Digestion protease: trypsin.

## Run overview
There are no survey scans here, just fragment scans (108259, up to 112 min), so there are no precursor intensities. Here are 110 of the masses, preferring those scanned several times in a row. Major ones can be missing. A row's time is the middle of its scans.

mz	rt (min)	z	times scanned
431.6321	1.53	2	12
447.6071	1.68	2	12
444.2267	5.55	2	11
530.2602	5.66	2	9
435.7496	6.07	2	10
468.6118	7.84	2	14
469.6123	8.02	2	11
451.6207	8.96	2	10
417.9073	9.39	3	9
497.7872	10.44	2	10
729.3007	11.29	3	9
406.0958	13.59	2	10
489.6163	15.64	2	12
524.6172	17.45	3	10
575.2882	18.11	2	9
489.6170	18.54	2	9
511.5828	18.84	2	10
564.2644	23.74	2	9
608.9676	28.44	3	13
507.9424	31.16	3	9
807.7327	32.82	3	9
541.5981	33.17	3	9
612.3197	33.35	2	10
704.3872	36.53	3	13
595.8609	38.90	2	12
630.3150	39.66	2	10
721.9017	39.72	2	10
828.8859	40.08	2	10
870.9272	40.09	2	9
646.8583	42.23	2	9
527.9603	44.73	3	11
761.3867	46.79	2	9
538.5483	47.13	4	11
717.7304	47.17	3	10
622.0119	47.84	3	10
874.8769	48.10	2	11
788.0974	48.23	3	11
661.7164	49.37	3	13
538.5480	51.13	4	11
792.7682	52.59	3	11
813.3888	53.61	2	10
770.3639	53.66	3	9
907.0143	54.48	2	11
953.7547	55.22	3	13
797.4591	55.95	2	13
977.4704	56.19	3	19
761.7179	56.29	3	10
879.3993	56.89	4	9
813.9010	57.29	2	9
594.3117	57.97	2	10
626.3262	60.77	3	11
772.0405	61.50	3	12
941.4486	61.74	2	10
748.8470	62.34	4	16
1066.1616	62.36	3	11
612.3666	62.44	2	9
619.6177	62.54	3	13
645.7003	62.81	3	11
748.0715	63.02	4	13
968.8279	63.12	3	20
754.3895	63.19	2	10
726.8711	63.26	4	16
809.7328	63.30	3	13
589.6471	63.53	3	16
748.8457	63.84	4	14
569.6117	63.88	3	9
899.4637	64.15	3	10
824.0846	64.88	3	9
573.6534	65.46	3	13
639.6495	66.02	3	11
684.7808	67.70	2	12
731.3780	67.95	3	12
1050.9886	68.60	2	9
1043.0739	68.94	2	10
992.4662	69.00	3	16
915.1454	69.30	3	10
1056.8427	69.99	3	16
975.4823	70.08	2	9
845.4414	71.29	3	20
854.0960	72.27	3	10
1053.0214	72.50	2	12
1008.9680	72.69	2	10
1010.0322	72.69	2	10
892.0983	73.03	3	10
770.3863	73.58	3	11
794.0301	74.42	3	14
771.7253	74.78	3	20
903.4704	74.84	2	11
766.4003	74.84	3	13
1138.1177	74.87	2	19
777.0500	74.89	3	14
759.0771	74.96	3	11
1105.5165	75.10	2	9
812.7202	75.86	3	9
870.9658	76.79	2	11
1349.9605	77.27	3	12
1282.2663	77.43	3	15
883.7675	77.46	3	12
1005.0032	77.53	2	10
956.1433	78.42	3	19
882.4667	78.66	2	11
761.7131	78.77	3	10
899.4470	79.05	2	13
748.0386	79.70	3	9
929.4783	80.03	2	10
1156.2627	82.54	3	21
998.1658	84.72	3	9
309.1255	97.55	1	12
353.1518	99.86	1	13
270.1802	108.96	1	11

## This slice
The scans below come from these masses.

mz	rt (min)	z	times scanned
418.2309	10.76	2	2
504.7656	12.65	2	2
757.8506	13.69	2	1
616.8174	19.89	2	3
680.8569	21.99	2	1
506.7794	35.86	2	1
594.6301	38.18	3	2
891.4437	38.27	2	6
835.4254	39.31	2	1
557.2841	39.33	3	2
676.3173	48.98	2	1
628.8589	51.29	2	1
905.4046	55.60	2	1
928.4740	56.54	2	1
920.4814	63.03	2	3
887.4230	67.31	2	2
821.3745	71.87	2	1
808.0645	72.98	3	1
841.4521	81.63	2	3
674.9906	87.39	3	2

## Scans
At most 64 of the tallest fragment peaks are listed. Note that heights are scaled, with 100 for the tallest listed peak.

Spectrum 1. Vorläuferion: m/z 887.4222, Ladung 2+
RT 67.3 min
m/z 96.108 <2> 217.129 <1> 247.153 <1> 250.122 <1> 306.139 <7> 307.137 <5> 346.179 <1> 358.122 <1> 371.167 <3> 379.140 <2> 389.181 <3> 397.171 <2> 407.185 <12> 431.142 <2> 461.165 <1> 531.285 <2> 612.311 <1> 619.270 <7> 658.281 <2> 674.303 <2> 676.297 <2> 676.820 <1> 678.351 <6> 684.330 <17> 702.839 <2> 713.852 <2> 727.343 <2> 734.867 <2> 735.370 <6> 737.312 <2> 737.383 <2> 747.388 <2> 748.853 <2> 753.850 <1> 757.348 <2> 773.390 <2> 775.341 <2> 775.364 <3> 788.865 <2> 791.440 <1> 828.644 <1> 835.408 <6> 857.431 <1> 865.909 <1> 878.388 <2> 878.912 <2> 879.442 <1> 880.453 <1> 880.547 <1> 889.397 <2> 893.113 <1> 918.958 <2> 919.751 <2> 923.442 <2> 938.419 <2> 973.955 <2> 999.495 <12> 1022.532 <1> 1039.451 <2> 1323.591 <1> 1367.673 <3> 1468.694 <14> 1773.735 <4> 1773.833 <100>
Interpretation: TGFTPDGVYTGFLGDAR
Estimated confidence: 0.99
Could also be: none found
Marked peaks:
531.285,y5
678.351,y6
735.370,y7
999.495,y9
1367.673,y13
684.330,y13++
1468.694,y14
734.867,y14++
306.139,b3
407.185,b4
619.270,b6
676.297,b7
775.364,b8
938.419,b9
1039.451,b10
389.181,b4-H2O
658.281,b7-H2O
757.348,b8-H2O
878.912,precursor-NH3++
1773.833,precursor

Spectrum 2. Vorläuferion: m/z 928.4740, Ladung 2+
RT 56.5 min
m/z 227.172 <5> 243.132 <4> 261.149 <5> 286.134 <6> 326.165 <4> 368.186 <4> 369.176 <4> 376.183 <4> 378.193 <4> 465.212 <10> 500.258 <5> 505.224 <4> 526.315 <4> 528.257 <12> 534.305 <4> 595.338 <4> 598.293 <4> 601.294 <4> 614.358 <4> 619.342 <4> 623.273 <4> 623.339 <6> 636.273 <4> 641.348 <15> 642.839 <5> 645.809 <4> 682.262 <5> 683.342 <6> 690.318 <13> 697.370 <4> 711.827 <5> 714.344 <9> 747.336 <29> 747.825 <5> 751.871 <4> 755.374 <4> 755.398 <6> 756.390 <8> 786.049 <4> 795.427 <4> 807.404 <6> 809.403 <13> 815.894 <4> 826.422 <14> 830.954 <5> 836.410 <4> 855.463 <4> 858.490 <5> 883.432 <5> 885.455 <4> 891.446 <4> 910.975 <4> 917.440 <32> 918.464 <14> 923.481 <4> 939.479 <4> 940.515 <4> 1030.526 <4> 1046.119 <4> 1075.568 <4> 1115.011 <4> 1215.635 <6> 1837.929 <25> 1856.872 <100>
Interpretation: LLEDGINAIGLGPQGM[+15.9949]GGK
Estimated confidence: 0.99
Could also be: none found
Marked peaks:
261.149,y3
465.212,y5
690.318,y7
747.336,y8
917.440,y10
1030.526,y11
1215.635,y13
227.172,b2
528.257,b5
641.348,b6
755.398,b7
826.422,b8
683.342,y8-CH4SO
623.339,b6-H2O
809.403,b8-NH3

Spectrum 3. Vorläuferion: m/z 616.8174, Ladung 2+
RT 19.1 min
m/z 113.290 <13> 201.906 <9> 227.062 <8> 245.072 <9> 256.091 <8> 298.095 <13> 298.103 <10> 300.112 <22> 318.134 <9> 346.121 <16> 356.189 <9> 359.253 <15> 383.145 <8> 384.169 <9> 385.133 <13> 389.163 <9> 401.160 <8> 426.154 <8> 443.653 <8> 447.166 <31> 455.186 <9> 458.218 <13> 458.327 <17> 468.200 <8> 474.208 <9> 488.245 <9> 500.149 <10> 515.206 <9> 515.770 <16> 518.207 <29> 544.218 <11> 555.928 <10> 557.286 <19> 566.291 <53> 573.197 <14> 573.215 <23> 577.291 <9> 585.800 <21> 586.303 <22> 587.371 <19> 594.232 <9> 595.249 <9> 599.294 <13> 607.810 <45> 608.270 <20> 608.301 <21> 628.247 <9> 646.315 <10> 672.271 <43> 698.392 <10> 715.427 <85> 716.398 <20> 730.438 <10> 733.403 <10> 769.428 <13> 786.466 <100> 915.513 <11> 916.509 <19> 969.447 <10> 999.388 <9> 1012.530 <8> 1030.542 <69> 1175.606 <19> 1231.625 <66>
Interpretation: TTDEAQEVLVK
Estimated confidence: 0.99
Could also be: none found
Marked peaks:
458.327,y4
587.371,y5
715.427,y6
786.466,y7
915.513,y8
1030.542,y9
515.770,y9++
566.291,y10++
318.134,b3
447.166,b4
518.207,b5
698.392,y6-NH3
769.428,y7-NH3
1012.530,y9-H2O
557.286,y10-H2O++
300.112,b3-H2O
628.247,b6-H2O
969.447,b9-H2O
607.810,precursor-H2O++
608.301,precursor-NH3++
346.121,int(TDE)

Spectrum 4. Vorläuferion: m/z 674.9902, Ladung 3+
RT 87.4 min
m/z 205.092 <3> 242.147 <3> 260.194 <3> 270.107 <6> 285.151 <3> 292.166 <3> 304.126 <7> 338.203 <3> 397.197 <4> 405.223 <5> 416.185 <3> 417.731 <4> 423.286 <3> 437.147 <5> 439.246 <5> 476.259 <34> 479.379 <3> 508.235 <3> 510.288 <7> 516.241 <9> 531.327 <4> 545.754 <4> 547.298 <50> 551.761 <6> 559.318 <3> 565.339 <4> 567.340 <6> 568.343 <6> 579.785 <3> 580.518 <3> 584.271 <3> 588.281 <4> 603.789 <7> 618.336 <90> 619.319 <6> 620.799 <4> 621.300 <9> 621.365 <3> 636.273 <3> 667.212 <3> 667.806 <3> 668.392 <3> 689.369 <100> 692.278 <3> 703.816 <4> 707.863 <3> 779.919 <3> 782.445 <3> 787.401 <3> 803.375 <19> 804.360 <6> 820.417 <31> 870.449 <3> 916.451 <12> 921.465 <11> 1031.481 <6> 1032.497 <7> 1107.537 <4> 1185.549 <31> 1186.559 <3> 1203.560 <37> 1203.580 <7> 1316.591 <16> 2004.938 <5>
Interpretation: C[+39.9949]TGYKPLIDATMAAAAVMR
Estimated confidence: 0.70
Could also be: none found
Marked peaks:
405.223,y3
476.259,y4
547.298,y5
618.336,y6
689.369,y7
820.417,y8
921.465,y9
1107.537,y11
779.919,y15++
803.375,b7
916.451,b8
1031.481,b9
516.241,b9++
551.761,b10++
1203.580,b11
667.806,b12++
545.754,y11-NH3++
1185.549,b11-H2O
1186.559,b11-NH3
1316.591,b12-H2O
242.147,int(AAV)
292.166,int(YK)
510.288,int(PLIDA)

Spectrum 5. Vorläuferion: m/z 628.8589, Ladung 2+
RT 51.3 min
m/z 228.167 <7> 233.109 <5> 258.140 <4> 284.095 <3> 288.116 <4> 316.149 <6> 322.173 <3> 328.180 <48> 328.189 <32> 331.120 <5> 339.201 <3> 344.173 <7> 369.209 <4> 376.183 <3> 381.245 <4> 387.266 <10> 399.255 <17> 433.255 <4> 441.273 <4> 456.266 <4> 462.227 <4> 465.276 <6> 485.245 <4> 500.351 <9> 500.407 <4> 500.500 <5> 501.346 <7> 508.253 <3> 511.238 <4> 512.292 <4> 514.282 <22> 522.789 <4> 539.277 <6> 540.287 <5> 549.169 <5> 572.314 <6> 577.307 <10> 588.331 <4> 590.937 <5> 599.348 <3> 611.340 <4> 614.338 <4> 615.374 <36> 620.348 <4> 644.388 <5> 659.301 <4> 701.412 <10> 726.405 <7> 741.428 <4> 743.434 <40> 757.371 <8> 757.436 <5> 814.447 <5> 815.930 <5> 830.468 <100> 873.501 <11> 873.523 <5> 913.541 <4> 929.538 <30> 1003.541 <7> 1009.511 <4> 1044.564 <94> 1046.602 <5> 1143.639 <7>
Interpretation: LVDVSQDLIVR
Estimated confidence: 0.99
Could also be: none found
Marked peaks:
387.266,y3
500.351,y4
615.374,y5
743.434,y6
830.468,y7
929.538,y8
465.276,y8++
1044.564,y9
522.789,y9++
1143.639,y10
572.314,y10++
328.189,b3
514.282,b5
757.371,b7
726.405,y6-NH3
456.266,y8-H2O++
620.348,precursor-NH3++

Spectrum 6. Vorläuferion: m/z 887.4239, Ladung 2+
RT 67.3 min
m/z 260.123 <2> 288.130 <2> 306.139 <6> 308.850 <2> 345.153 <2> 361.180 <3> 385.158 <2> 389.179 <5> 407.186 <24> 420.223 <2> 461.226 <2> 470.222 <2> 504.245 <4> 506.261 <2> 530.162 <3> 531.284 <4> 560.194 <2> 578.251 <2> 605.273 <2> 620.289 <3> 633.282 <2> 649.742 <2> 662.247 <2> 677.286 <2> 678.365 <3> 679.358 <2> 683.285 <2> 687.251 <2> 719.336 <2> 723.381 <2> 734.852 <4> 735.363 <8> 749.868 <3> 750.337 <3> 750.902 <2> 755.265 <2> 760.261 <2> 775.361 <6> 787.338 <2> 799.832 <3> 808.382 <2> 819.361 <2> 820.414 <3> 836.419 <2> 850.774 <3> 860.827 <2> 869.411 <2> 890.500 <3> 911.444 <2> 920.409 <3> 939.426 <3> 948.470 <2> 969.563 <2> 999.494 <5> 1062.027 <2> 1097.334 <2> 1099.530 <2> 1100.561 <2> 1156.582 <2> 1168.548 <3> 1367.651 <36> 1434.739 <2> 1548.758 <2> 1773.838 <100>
The same precursor as scan 1 and at about the same time. Shared peaks include that scan's b4, b8, y5, y6, y7, y9, y13 and y14++.
Interpretation: TGFTPDGVYTGFLGDAR
Estimated confidence: 0.99
Could also be: none found
Marked peaks:
361.180,y3
531.284,y5
678.365,y6
735.363,y7
836.419,y8
999.494,y9
1367.651,y13
734.852,y14++
808.382,y15++
306.139,b3
407.186,b4
504.245,b5
775.361,b8
288.130,b3-H2O
389.179,b4-H2O
920.409,b9-H2O
1773.838,precursor
633.282,int(PDGVYT)

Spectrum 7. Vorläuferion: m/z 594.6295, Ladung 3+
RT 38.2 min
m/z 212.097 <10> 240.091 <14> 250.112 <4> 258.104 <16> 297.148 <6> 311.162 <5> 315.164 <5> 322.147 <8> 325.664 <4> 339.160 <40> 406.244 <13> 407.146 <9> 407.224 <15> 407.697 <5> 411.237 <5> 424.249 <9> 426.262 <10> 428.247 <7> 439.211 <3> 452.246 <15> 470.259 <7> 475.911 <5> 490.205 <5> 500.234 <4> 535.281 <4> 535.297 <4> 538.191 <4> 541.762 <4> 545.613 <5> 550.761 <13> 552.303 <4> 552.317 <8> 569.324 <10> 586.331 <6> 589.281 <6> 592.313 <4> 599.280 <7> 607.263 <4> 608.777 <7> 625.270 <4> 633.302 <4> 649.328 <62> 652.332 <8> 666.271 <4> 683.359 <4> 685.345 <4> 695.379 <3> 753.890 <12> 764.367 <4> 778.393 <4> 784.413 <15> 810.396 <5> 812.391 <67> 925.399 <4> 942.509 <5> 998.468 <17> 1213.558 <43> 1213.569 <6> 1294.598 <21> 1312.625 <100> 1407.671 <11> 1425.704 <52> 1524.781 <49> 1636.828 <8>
Interpretation: EQVIVNTWYGGEMKK
Estimated confidence: 0.99
Could also be: none found
Marked peaks:
406.244,y3
535.281,y4
592.313,y5
649.328,y6
812.391,y7
998.468,y8
1213.569,y10
1312.625,y11
1425.704,y12
475.911,y12+++
1524.781,y13
258.104,b2
470.259,b4
569.324,b5
683.359,b6
784.413,b7
1294.598,y11-H2O
753.890,y13-H2O++
339.160,b3-H2O
452.246,b4-H2O
552.303,b5-NH3
315.164,int(VNT)
428.247,int(IVNT)

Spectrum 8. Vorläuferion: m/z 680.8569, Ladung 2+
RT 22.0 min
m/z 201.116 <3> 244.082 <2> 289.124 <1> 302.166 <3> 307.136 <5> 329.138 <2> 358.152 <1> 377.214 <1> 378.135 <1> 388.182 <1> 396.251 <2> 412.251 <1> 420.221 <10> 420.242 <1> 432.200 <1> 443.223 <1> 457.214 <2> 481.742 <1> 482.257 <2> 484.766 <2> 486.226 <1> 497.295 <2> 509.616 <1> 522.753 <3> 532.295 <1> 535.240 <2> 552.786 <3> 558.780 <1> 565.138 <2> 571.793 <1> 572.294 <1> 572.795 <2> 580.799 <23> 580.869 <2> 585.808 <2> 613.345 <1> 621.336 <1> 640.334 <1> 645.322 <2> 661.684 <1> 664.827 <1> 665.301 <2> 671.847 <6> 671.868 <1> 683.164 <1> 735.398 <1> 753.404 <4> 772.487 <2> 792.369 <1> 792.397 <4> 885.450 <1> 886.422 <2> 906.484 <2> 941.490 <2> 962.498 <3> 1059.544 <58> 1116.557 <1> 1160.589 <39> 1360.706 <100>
Interpretation: SITPGLKEDLC[+57.0215]K
Estimated confidence: 0.75
Could also be: none found
Marked peaks:
307.136,y2
420.221,y3
792.397,y6
962.498,y8
481.742,y8++
1059.544,y9
1160.589,y10
580.799,y10++
302.166,b3
941.490,b9
388.182,y6-NH3++
571.793,y10-H2O++
572.294,y10-NH3++
671.847,precursor-H2O++
1360.706,precursor

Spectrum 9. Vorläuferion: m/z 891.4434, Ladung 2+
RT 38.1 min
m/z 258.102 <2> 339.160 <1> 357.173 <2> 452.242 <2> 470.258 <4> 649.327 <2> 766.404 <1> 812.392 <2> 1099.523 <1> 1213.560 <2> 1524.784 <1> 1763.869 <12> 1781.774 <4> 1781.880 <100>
The same neutral mass as scan 7, in a different charge state and at about the same time. Recurring here: that scan's b2, b4, y6, y7, y10 and y13.
Interpretation: EQVIVNTWYGGEMKK
Estimated confidence: 0.90
Could also be: none found
Marked peaks:
649.327,y6
812.392,y7
1099.523,y9
1213.560,y10
1524.784,y13
258.102,b2
357.173,b3
470.258,b4
339.160,b3-H2O
452.242,b4-H2O
766.404,b7-H2O
1781.880,precursor

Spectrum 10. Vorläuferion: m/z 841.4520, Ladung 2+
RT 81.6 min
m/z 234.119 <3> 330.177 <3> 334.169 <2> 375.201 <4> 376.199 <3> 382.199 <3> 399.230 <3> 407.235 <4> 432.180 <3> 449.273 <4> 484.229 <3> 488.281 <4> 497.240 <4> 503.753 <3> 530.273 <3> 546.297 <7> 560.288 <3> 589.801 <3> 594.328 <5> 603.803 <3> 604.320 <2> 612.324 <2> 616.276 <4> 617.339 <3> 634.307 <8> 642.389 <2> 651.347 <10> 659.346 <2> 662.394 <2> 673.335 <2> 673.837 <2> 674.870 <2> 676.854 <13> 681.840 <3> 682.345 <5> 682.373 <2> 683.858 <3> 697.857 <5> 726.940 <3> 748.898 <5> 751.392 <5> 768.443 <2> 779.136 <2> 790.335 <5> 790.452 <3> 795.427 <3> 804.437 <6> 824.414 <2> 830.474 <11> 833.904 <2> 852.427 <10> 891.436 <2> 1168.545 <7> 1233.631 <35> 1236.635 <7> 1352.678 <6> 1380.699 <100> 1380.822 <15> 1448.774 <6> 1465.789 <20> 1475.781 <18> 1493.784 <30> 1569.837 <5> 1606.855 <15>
Interpretation: LVGHWGTTPGLNFLIG
Estimated confidence: 0.99
Could also be: none found
Marked peaks:
449.273,y4
830.474,y8
407.235,b4
751.392,b7
852.427,b8
503.753,b10++
560.288,b11++
1233.631,b12
1380.699,b13
1493.784,b14
1606.855,b15
546.297,y5-NH3
697.857,y13-H2O++
681.840,b13-H2O++
682.345,b13-NH3++
1475.781,b14-H2O
795.427,b15-NH3++
1465.789,a14
375.201,int(LNF)
488.281,int(LNFL)

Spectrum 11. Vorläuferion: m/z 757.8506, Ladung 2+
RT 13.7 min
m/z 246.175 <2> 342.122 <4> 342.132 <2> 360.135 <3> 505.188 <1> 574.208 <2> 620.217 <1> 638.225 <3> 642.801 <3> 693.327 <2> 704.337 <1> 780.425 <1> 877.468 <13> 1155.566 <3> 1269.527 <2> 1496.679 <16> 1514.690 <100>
Interpretation: ETEYDPYKNEVK
Estimated confidence: 0.99
Could also be: none found
Marked peaks:
246.175,y2
780.425,y6
877.468,y7
1155.566,y9
642.801,y10++
693.327,y11++
360.135,b3
638.225,b5
1269.527,b10
342.132,b3-H2O
505.188,b4-H2O
620.217,b5-H2O
1514.690,precursor

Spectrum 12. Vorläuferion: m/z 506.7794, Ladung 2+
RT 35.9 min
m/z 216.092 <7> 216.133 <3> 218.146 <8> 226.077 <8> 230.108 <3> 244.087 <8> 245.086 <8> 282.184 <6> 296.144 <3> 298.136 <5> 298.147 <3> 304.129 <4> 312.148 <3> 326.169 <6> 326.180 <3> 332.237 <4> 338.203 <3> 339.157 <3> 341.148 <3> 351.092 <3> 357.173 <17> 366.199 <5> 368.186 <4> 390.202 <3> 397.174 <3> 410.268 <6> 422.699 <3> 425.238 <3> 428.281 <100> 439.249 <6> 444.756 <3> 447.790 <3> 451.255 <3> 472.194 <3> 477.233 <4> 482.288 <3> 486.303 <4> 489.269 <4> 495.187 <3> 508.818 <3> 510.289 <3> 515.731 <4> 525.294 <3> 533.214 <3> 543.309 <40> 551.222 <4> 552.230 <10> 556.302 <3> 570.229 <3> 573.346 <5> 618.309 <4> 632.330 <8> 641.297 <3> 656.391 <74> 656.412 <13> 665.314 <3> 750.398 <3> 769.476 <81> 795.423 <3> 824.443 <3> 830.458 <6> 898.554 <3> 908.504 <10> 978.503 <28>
Interpretation: NELLDPIAK
Estimated confidence: 0.99
Could also be: none found
Marked peaks:
218.146,y2
428.281,y4
543.309,y5
656.391,y6
769.476,y7
244.087,b2
357.173,b3
795.423,b7
525.294,y5-H2O
226.077,b2-H2O
339.157,b3-H2O
665.314,b6-NH3
216.092,a2
326.169,int(LDP)
439.249,int(LLDP)

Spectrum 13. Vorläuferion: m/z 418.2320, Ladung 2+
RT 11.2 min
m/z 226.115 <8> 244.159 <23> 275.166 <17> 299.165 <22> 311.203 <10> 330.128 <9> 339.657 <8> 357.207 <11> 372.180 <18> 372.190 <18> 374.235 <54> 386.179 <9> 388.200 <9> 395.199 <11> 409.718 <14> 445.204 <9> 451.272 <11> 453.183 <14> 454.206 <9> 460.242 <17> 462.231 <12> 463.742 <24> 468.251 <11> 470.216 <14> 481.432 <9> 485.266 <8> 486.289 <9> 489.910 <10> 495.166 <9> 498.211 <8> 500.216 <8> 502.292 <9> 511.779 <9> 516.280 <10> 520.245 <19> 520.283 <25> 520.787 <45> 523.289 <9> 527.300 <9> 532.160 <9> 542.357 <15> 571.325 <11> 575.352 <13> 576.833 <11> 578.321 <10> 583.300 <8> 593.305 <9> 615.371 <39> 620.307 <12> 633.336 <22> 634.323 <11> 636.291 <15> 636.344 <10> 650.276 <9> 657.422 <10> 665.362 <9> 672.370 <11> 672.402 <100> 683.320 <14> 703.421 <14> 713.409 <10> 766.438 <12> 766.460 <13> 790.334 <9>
Interpretation: YGLQVQK
Estimated confidence: 0.85
Could also be: none found
Marked peaks:
275.166,y2
374.235,y3
502.292,y4
615.371,y5
672.402,y6
462.231,b4
357.207,y3-NH3
485.266,y4-NH3
445.204,b4-NH3
409.718,precursor-NH3++
299.165,int(GLQ)

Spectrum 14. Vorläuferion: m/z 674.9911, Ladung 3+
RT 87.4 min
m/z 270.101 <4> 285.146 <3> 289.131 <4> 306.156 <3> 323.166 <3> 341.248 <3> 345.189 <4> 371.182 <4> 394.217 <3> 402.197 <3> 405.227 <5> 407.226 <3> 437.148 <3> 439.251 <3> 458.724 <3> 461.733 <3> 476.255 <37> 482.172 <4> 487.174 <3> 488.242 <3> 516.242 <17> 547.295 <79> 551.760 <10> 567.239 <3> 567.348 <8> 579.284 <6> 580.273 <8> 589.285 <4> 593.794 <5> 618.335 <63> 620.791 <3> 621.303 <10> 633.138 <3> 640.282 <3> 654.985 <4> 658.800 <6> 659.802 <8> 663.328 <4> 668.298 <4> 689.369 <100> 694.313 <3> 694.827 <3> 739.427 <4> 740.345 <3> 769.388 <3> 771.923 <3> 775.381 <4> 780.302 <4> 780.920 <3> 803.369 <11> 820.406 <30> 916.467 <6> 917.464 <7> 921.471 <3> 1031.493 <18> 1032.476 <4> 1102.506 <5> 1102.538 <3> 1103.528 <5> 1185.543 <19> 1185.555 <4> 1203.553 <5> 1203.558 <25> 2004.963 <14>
Interpretation: C[+39.9949]TGYKPLIDATMAAAAVMR
Estimated confidence: 0.65
Could also be: none found
Marked peaks:
306.156,y2
405.227,y3
476.255,y4
547.295,y5
618.335,y6
689.369,y7
345.189,y7++
820.406,y8
921.471,y9
803.369,b7
402.197,b7++
916.467,b8
458.724,b8++
1031.493,b9
516.242,b9++
1102.538,b10
551.760,b10++
1203.558,b11
289.131,y2-NH3
488.242,y10-NH3++
1185.555,b11-H2O
658.800,b12-H2O++
694.313,b13-H2O++
439.251,int(PLID)
917.464,b8 13C

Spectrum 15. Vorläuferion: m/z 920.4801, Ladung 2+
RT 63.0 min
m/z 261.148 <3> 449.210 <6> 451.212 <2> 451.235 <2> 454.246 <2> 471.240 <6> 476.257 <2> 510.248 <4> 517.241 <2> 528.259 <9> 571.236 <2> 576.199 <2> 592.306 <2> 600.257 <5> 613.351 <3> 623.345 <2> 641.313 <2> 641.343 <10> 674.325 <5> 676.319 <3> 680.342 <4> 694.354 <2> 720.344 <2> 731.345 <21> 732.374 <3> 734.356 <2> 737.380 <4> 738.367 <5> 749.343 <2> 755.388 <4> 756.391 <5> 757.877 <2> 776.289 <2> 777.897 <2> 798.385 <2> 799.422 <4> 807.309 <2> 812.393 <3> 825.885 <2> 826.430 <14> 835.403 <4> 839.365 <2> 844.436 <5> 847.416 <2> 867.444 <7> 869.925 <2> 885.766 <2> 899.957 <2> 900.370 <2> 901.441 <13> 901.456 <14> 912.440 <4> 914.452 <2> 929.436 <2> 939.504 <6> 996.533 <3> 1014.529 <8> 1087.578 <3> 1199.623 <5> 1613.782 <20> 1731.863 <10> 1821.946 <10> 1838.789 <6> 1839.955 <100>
Relative to scan 2, the neutral mass is about 15.99 Da lighter. Shared peaks include scan 2's b5, b6, b7 and b8. Moved by the same mass: scan 2's y7 to 674.325, y8 to 731.345, y10 to 901.456, y11 to 1014.529, y13 to 1199.623.
Interpretation: LLEDGINAIGLGPQGMGGK
Estimated confidence: 0.99
Could also be: none found
Marked peaks:
449.210,y5
674.325,y7
731.345,y8
844.436,y9
901.456,y10
451.235,y10++
1014.529,y11
1199.623,y13
1613.782,y17
471.240,b4
528.259,b5
641.343,b6
755.388,b7
826.430,b8
939.504,b9
996.533,b10
734.356,y16-NH3++
798.385,y17-H2O++
510.248,b5-H2O
623.345,b6-H2O
737.380,b7-H2O
738.367,b7-NH3
613.351,a6
1839.955,precursor

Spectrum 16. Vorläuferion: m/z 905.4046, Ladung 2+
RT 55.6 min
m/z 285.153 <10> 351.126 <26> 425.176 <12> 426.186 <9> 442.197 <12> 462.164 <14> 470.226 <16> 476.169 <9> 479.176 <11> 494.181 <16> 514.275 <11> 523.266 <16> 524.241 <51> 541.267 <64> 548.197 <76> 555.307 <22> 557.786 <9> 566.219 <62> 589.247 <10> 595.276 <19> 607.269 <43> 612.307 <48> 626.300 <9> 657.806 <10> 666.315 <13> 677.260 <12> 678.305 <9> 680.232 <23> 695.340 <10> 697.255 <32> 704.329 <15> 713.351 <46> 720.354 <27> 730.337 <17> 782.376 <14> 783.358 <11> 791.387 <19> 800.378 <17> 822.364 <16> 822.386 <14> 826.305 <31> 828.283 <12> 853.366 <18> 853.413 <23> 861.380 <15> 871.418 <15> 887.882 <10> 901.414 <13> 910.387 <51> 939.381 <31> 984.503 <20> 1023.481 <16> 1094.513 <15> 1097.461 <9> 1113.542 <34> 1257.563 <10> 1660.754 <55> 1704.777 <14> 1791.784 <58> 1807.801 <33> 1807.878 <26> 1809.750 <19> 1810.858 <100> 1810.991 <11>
Interpretation: AANAGGVATSALEMSQNSM
Estimated confidence: 0.99
Could also be: none found
Marked peaks:
351.126,y3
566.219,y5
697.255,y6
826.305,y7
939.381,y8
1097.461,y10
442.197,b6
541.267,b7
612.307,b8
713.351,b9
800.378,b10
871.418,b11
984.503,b12
1113.542,b13
1660.754,b18
462.164,y4-NH3
548.197,y5-H2O
680.232,y6-NH3
425.176,b6-NH3
523.266,b7-H2O
524.241,b7-NH3
595.276,b8-NH3
695.340,b9-H2O
782.376,b10-H2O
783.358,b10-NH3
853.413,b11-H2O
285.153,int(AGGV)

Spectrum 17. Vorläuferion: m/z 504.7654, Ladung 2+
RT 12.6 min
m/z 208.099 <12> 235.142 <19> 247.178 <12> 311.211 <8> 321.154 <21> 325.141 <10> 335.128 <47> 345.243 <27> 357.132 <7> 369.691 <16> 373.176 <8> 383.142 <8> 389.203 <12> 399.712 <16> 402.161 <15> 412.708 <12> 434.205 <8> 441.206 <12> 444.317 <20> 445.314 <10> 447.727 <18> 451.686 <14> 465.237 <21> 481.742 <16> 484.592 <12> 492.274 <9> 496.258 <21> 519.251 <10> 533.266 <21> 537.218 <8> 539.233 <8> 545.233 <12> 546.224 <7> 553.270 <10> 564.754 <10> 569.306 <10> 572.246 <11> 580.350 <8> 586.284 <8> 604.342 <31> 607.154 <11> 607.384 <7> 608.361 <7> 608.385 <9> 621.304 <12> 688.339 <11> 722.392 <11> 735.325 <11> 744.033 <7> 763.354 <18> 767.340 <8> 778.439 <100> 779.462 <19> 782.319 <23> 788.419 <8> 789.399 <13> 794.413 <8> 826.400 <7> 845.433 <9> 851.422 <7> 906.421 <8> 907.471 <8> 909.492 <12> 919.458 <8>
Interpretation: TEGNYVVVK
Estimated confidence: 0.99
Could also be: none found
Marked peaks:
345.243,y3
444.317,y4
607.384,y5
778.439,y7
907.471,y8
402.161,b4
763.354,b7
496.258,precursor-NH3++

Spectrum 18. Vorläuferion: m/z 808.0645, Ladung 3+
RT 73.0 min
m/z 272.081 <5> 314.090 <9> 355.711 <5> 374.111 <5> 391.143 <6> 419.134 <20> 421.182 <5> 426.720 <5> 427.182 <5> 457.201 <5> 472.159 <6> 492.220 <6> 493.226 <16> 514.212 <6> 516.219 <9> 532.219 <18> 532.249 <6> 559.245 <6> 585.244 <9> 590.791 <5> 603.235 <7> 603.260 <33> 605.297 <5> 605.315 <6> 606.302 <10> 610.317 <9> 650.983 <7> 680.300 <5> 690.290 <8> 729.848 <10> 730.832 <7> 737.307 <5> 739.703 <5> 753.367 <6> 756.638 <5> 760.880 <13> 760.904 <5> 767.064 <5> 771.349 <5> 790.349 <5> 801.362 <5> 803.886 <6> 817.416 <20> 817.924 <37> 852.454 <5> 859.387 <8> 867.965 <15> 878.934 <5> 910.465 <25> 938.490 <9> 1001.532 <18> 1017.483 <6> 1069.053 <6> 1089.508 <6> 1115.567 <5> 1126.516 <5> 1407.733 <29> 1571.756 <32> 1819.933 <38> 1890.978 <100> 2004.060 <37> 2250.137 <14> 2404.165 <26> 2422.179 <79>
Interpretation: SSDELASVLNGRDNLFVIAC[+57.0215]NK
Estimated confidence: 0.99
Could also be: none found
Marked peaks:
421.182,y3
492.220,y4
605.315,y5
760.880,y13++
817.416,y14++
1819.933,y16
910.465,y16++
1890.978,y17
2004.060,y18
419.134,b4
532.219,b5
603.260,b6
690.290,b7
729.848,b14++
1571.756,b15
1115.567,y20-H2O++
272.081,b3-H2O
514.212,b5-H2O
585.244,b6-H2O
771.349,b8-H2O
606.302,b12-H2O++
391.143,a4
2422.179,precursor
817.924,y14++ 13C

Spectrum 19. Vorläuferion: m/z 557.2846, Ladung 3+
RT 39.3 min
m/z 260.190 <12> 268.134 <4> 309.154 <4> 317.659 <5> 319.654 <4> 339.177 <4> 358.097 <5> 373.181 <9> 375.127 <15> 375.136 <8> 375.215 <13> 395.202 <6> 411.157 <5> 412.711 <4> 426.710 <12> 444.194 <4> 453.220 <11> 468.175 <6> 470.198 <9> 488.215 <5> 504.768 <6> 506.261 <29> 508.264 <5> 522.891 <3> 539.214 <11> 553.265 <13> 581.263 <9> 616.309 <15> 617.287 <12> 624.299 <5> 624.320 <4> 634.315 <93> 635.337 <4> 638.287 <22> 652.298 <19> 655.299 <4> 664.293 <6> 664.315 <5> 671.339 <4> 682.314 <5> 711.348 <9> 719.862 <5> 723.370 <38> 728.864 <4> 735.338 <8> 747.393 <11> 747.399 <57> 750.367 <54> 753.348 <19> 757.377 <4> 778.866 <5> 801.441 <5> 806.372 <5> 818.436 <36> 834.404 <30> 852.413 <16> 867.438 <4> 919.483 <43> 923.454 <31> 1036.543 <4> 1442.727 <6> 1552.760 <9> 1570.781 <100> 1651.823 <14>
Interpretation: VAGTHDGITAIQMDIK
Estimated confidence: 0.99
Could also be: none found
Marked peaks:
260.190,y2
375.215,y3
506.261,y4
634.315,y5
317.659,y5++
747.399,y6
818.436,y7
919.483,y8
671.339,y12++
1442.727,y13
750.367,y14++
1570.781,y15
581.263,b6
638.287,b7
852.413,b9
426.710,b9++
923.454,b10
1036.543,b11
616.309,y5-H2O
617.287,y5-NH3
309.154,y5-NH3++
508.264,y9-NH3++
1552.760,y15-H2O
834.404,b9-H2O
453.220,b10-H2O++
553.265,a6
375.127,int(QMD)
411.157,int(GTHD)
488.215,int(IQMD)

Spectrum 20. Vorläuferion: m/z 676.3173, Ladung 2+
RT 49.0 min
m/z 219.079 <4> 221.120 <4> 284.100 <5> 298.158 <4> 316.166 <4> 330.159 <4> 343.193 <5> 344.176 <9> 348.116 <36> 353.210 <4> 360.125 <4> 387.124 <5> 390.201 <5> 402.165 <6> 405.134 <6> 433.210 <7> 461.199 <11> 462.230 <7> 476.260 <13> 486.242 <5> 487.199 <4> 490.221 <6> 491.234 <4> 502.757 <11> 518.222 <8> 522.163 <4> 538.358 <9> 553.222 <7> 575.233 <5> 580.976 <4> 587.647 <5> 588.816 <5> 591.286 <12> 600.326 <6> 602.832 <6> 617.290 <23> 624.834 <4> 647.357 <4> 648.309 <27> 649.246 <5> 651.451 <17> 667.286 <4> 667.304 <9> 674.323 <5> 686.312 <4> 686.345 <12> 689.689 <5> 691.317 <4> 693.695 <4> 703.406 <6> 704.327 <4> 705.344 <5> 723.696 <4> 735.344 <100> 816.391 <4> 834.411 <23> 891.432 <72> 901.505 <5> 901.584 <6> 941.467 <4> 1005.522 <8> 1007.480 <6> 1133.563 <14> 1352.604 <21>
Interpretation: SMELGVSGDMLGR
Estimated confidence: 0.99
Could also be: none found
Marked peaks:
476.260,y4
591.286,y5
648.309,y6
735.344,y7
834.411,y8
891.432,y9
502.757,y10++
1133.563,y11
219.079,b2
348.116,b3
461.199,b4
518.222,b5
617.290,b6
704.327,b7
816.391,y8-H2O
686.312,b7-H2O
433.210,a4
667.304,precursor-H2O++

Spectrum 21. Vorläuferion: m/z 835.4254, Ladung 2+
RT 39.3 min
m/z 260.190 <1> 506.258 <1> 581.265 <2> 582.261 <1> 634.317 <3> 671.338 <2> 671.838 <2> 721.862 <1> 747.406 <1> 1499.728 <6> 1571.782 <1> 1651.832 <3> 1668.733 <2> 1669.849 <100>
The same neutral mass as scan 19, in a different charge state and at about the same time. Recurring here: scan 19's b6, y2, y4, y5, y6 and y12++.
Interpretation: VAGTHDGITAIQMDIK
Estimated confidence: 0.90
Could also be: none found
Marked peaks:
260.190,y2
506.258,y4
634.317,y5
747.406,y6
671.338,y12++
721.862,y13++
1499.728,y14
581.265,b6
1669.849,precursor
671.838,y12++ 13C

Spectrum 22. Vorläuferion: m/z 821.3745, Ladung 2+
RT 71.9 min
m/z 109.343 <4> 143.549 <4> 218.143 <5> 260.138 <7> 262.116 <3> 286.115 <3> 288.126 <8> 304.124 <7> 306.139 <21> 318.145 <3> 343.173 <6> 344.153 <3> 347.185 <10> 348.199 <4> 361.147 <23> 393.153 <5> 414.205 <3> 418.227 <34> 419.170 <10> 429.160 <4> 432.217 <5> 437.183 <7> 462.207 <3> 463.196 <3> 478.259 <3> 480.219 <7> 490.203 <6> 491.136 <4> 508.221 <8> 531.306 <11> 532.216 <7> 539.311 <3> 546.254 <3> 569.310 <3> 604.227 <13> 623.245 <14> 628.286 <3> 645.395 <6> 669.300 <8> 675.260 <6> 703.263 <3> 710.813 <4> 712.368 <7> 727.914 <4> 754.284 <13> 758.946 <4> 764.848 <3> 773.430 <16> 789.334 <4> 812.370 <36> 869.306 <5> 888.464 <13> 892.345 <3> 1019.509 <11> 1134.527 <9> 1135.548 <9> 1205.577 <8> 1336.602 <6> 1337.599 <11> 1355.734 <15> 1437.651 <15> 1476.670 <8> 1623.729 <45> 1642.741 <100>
Interpretation: FGTMADMDELIAEAK
Estimated confidence: 0.99
Could also be: none found
Marked peaks:
418.227,y4
531.306,y5
773.430,y7
888.464,y8
1019.509,y9
1134.527,y10
1205.577,y11
1336.602,y12
1437.651,y13
306.139,b3
437.183,b4
508.221,b5
623.245,b6
754.284,b7
869.306,b8
710.813,y13-NH3++
1476.670,y14-H2O
419.170,b4-H2O
490.203,b5-H2O
812.370,precursor-H2O++

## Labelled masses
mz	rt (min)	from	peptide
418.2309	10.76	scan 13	YGLQVQK
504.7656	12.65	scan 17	TEGNYVVVK
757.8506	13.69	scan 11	ETEYDPYKNEVK
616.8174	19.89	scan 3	TTDEAQEVLVK
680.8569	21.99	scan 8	SITPGLKEDLC[+57.0215]K (uncertain)
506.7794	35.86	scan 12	NELLDPIAK
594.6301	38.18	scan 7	EQVIVNTWYGGEMKK
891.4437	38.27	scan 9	EQVIVNTWYGGEMKK
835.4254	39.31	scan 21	VAGTHDGITAIQMDIK
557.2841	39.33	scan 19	VAGTHDGITAIQMDIK
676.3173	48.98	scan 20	SMELGVSGDMLGR
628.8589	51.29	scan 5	LVDVSQDLIVR
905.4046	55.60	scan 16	AANAGGVATSALEMSQNSM
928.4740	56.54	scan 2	LLEDGINAIGLGPQGM[+15.9949]GGK
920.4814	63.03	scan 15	LLEDGINAIGLGPQGMGGK
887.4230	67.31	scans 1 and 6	TGFTPDGVYTGFLGDAR
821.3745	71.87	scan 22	FGTMADMDELIAEAK
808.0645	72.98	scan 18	SSDELASVLNGRDNLFVIAC[+57.0215]NK
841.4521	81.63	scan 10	LVGHWGTTPGLNFLIG
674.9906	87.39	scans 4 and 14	C[+39.9949]TGYKPLIDATMAAAAVMR (uncertain)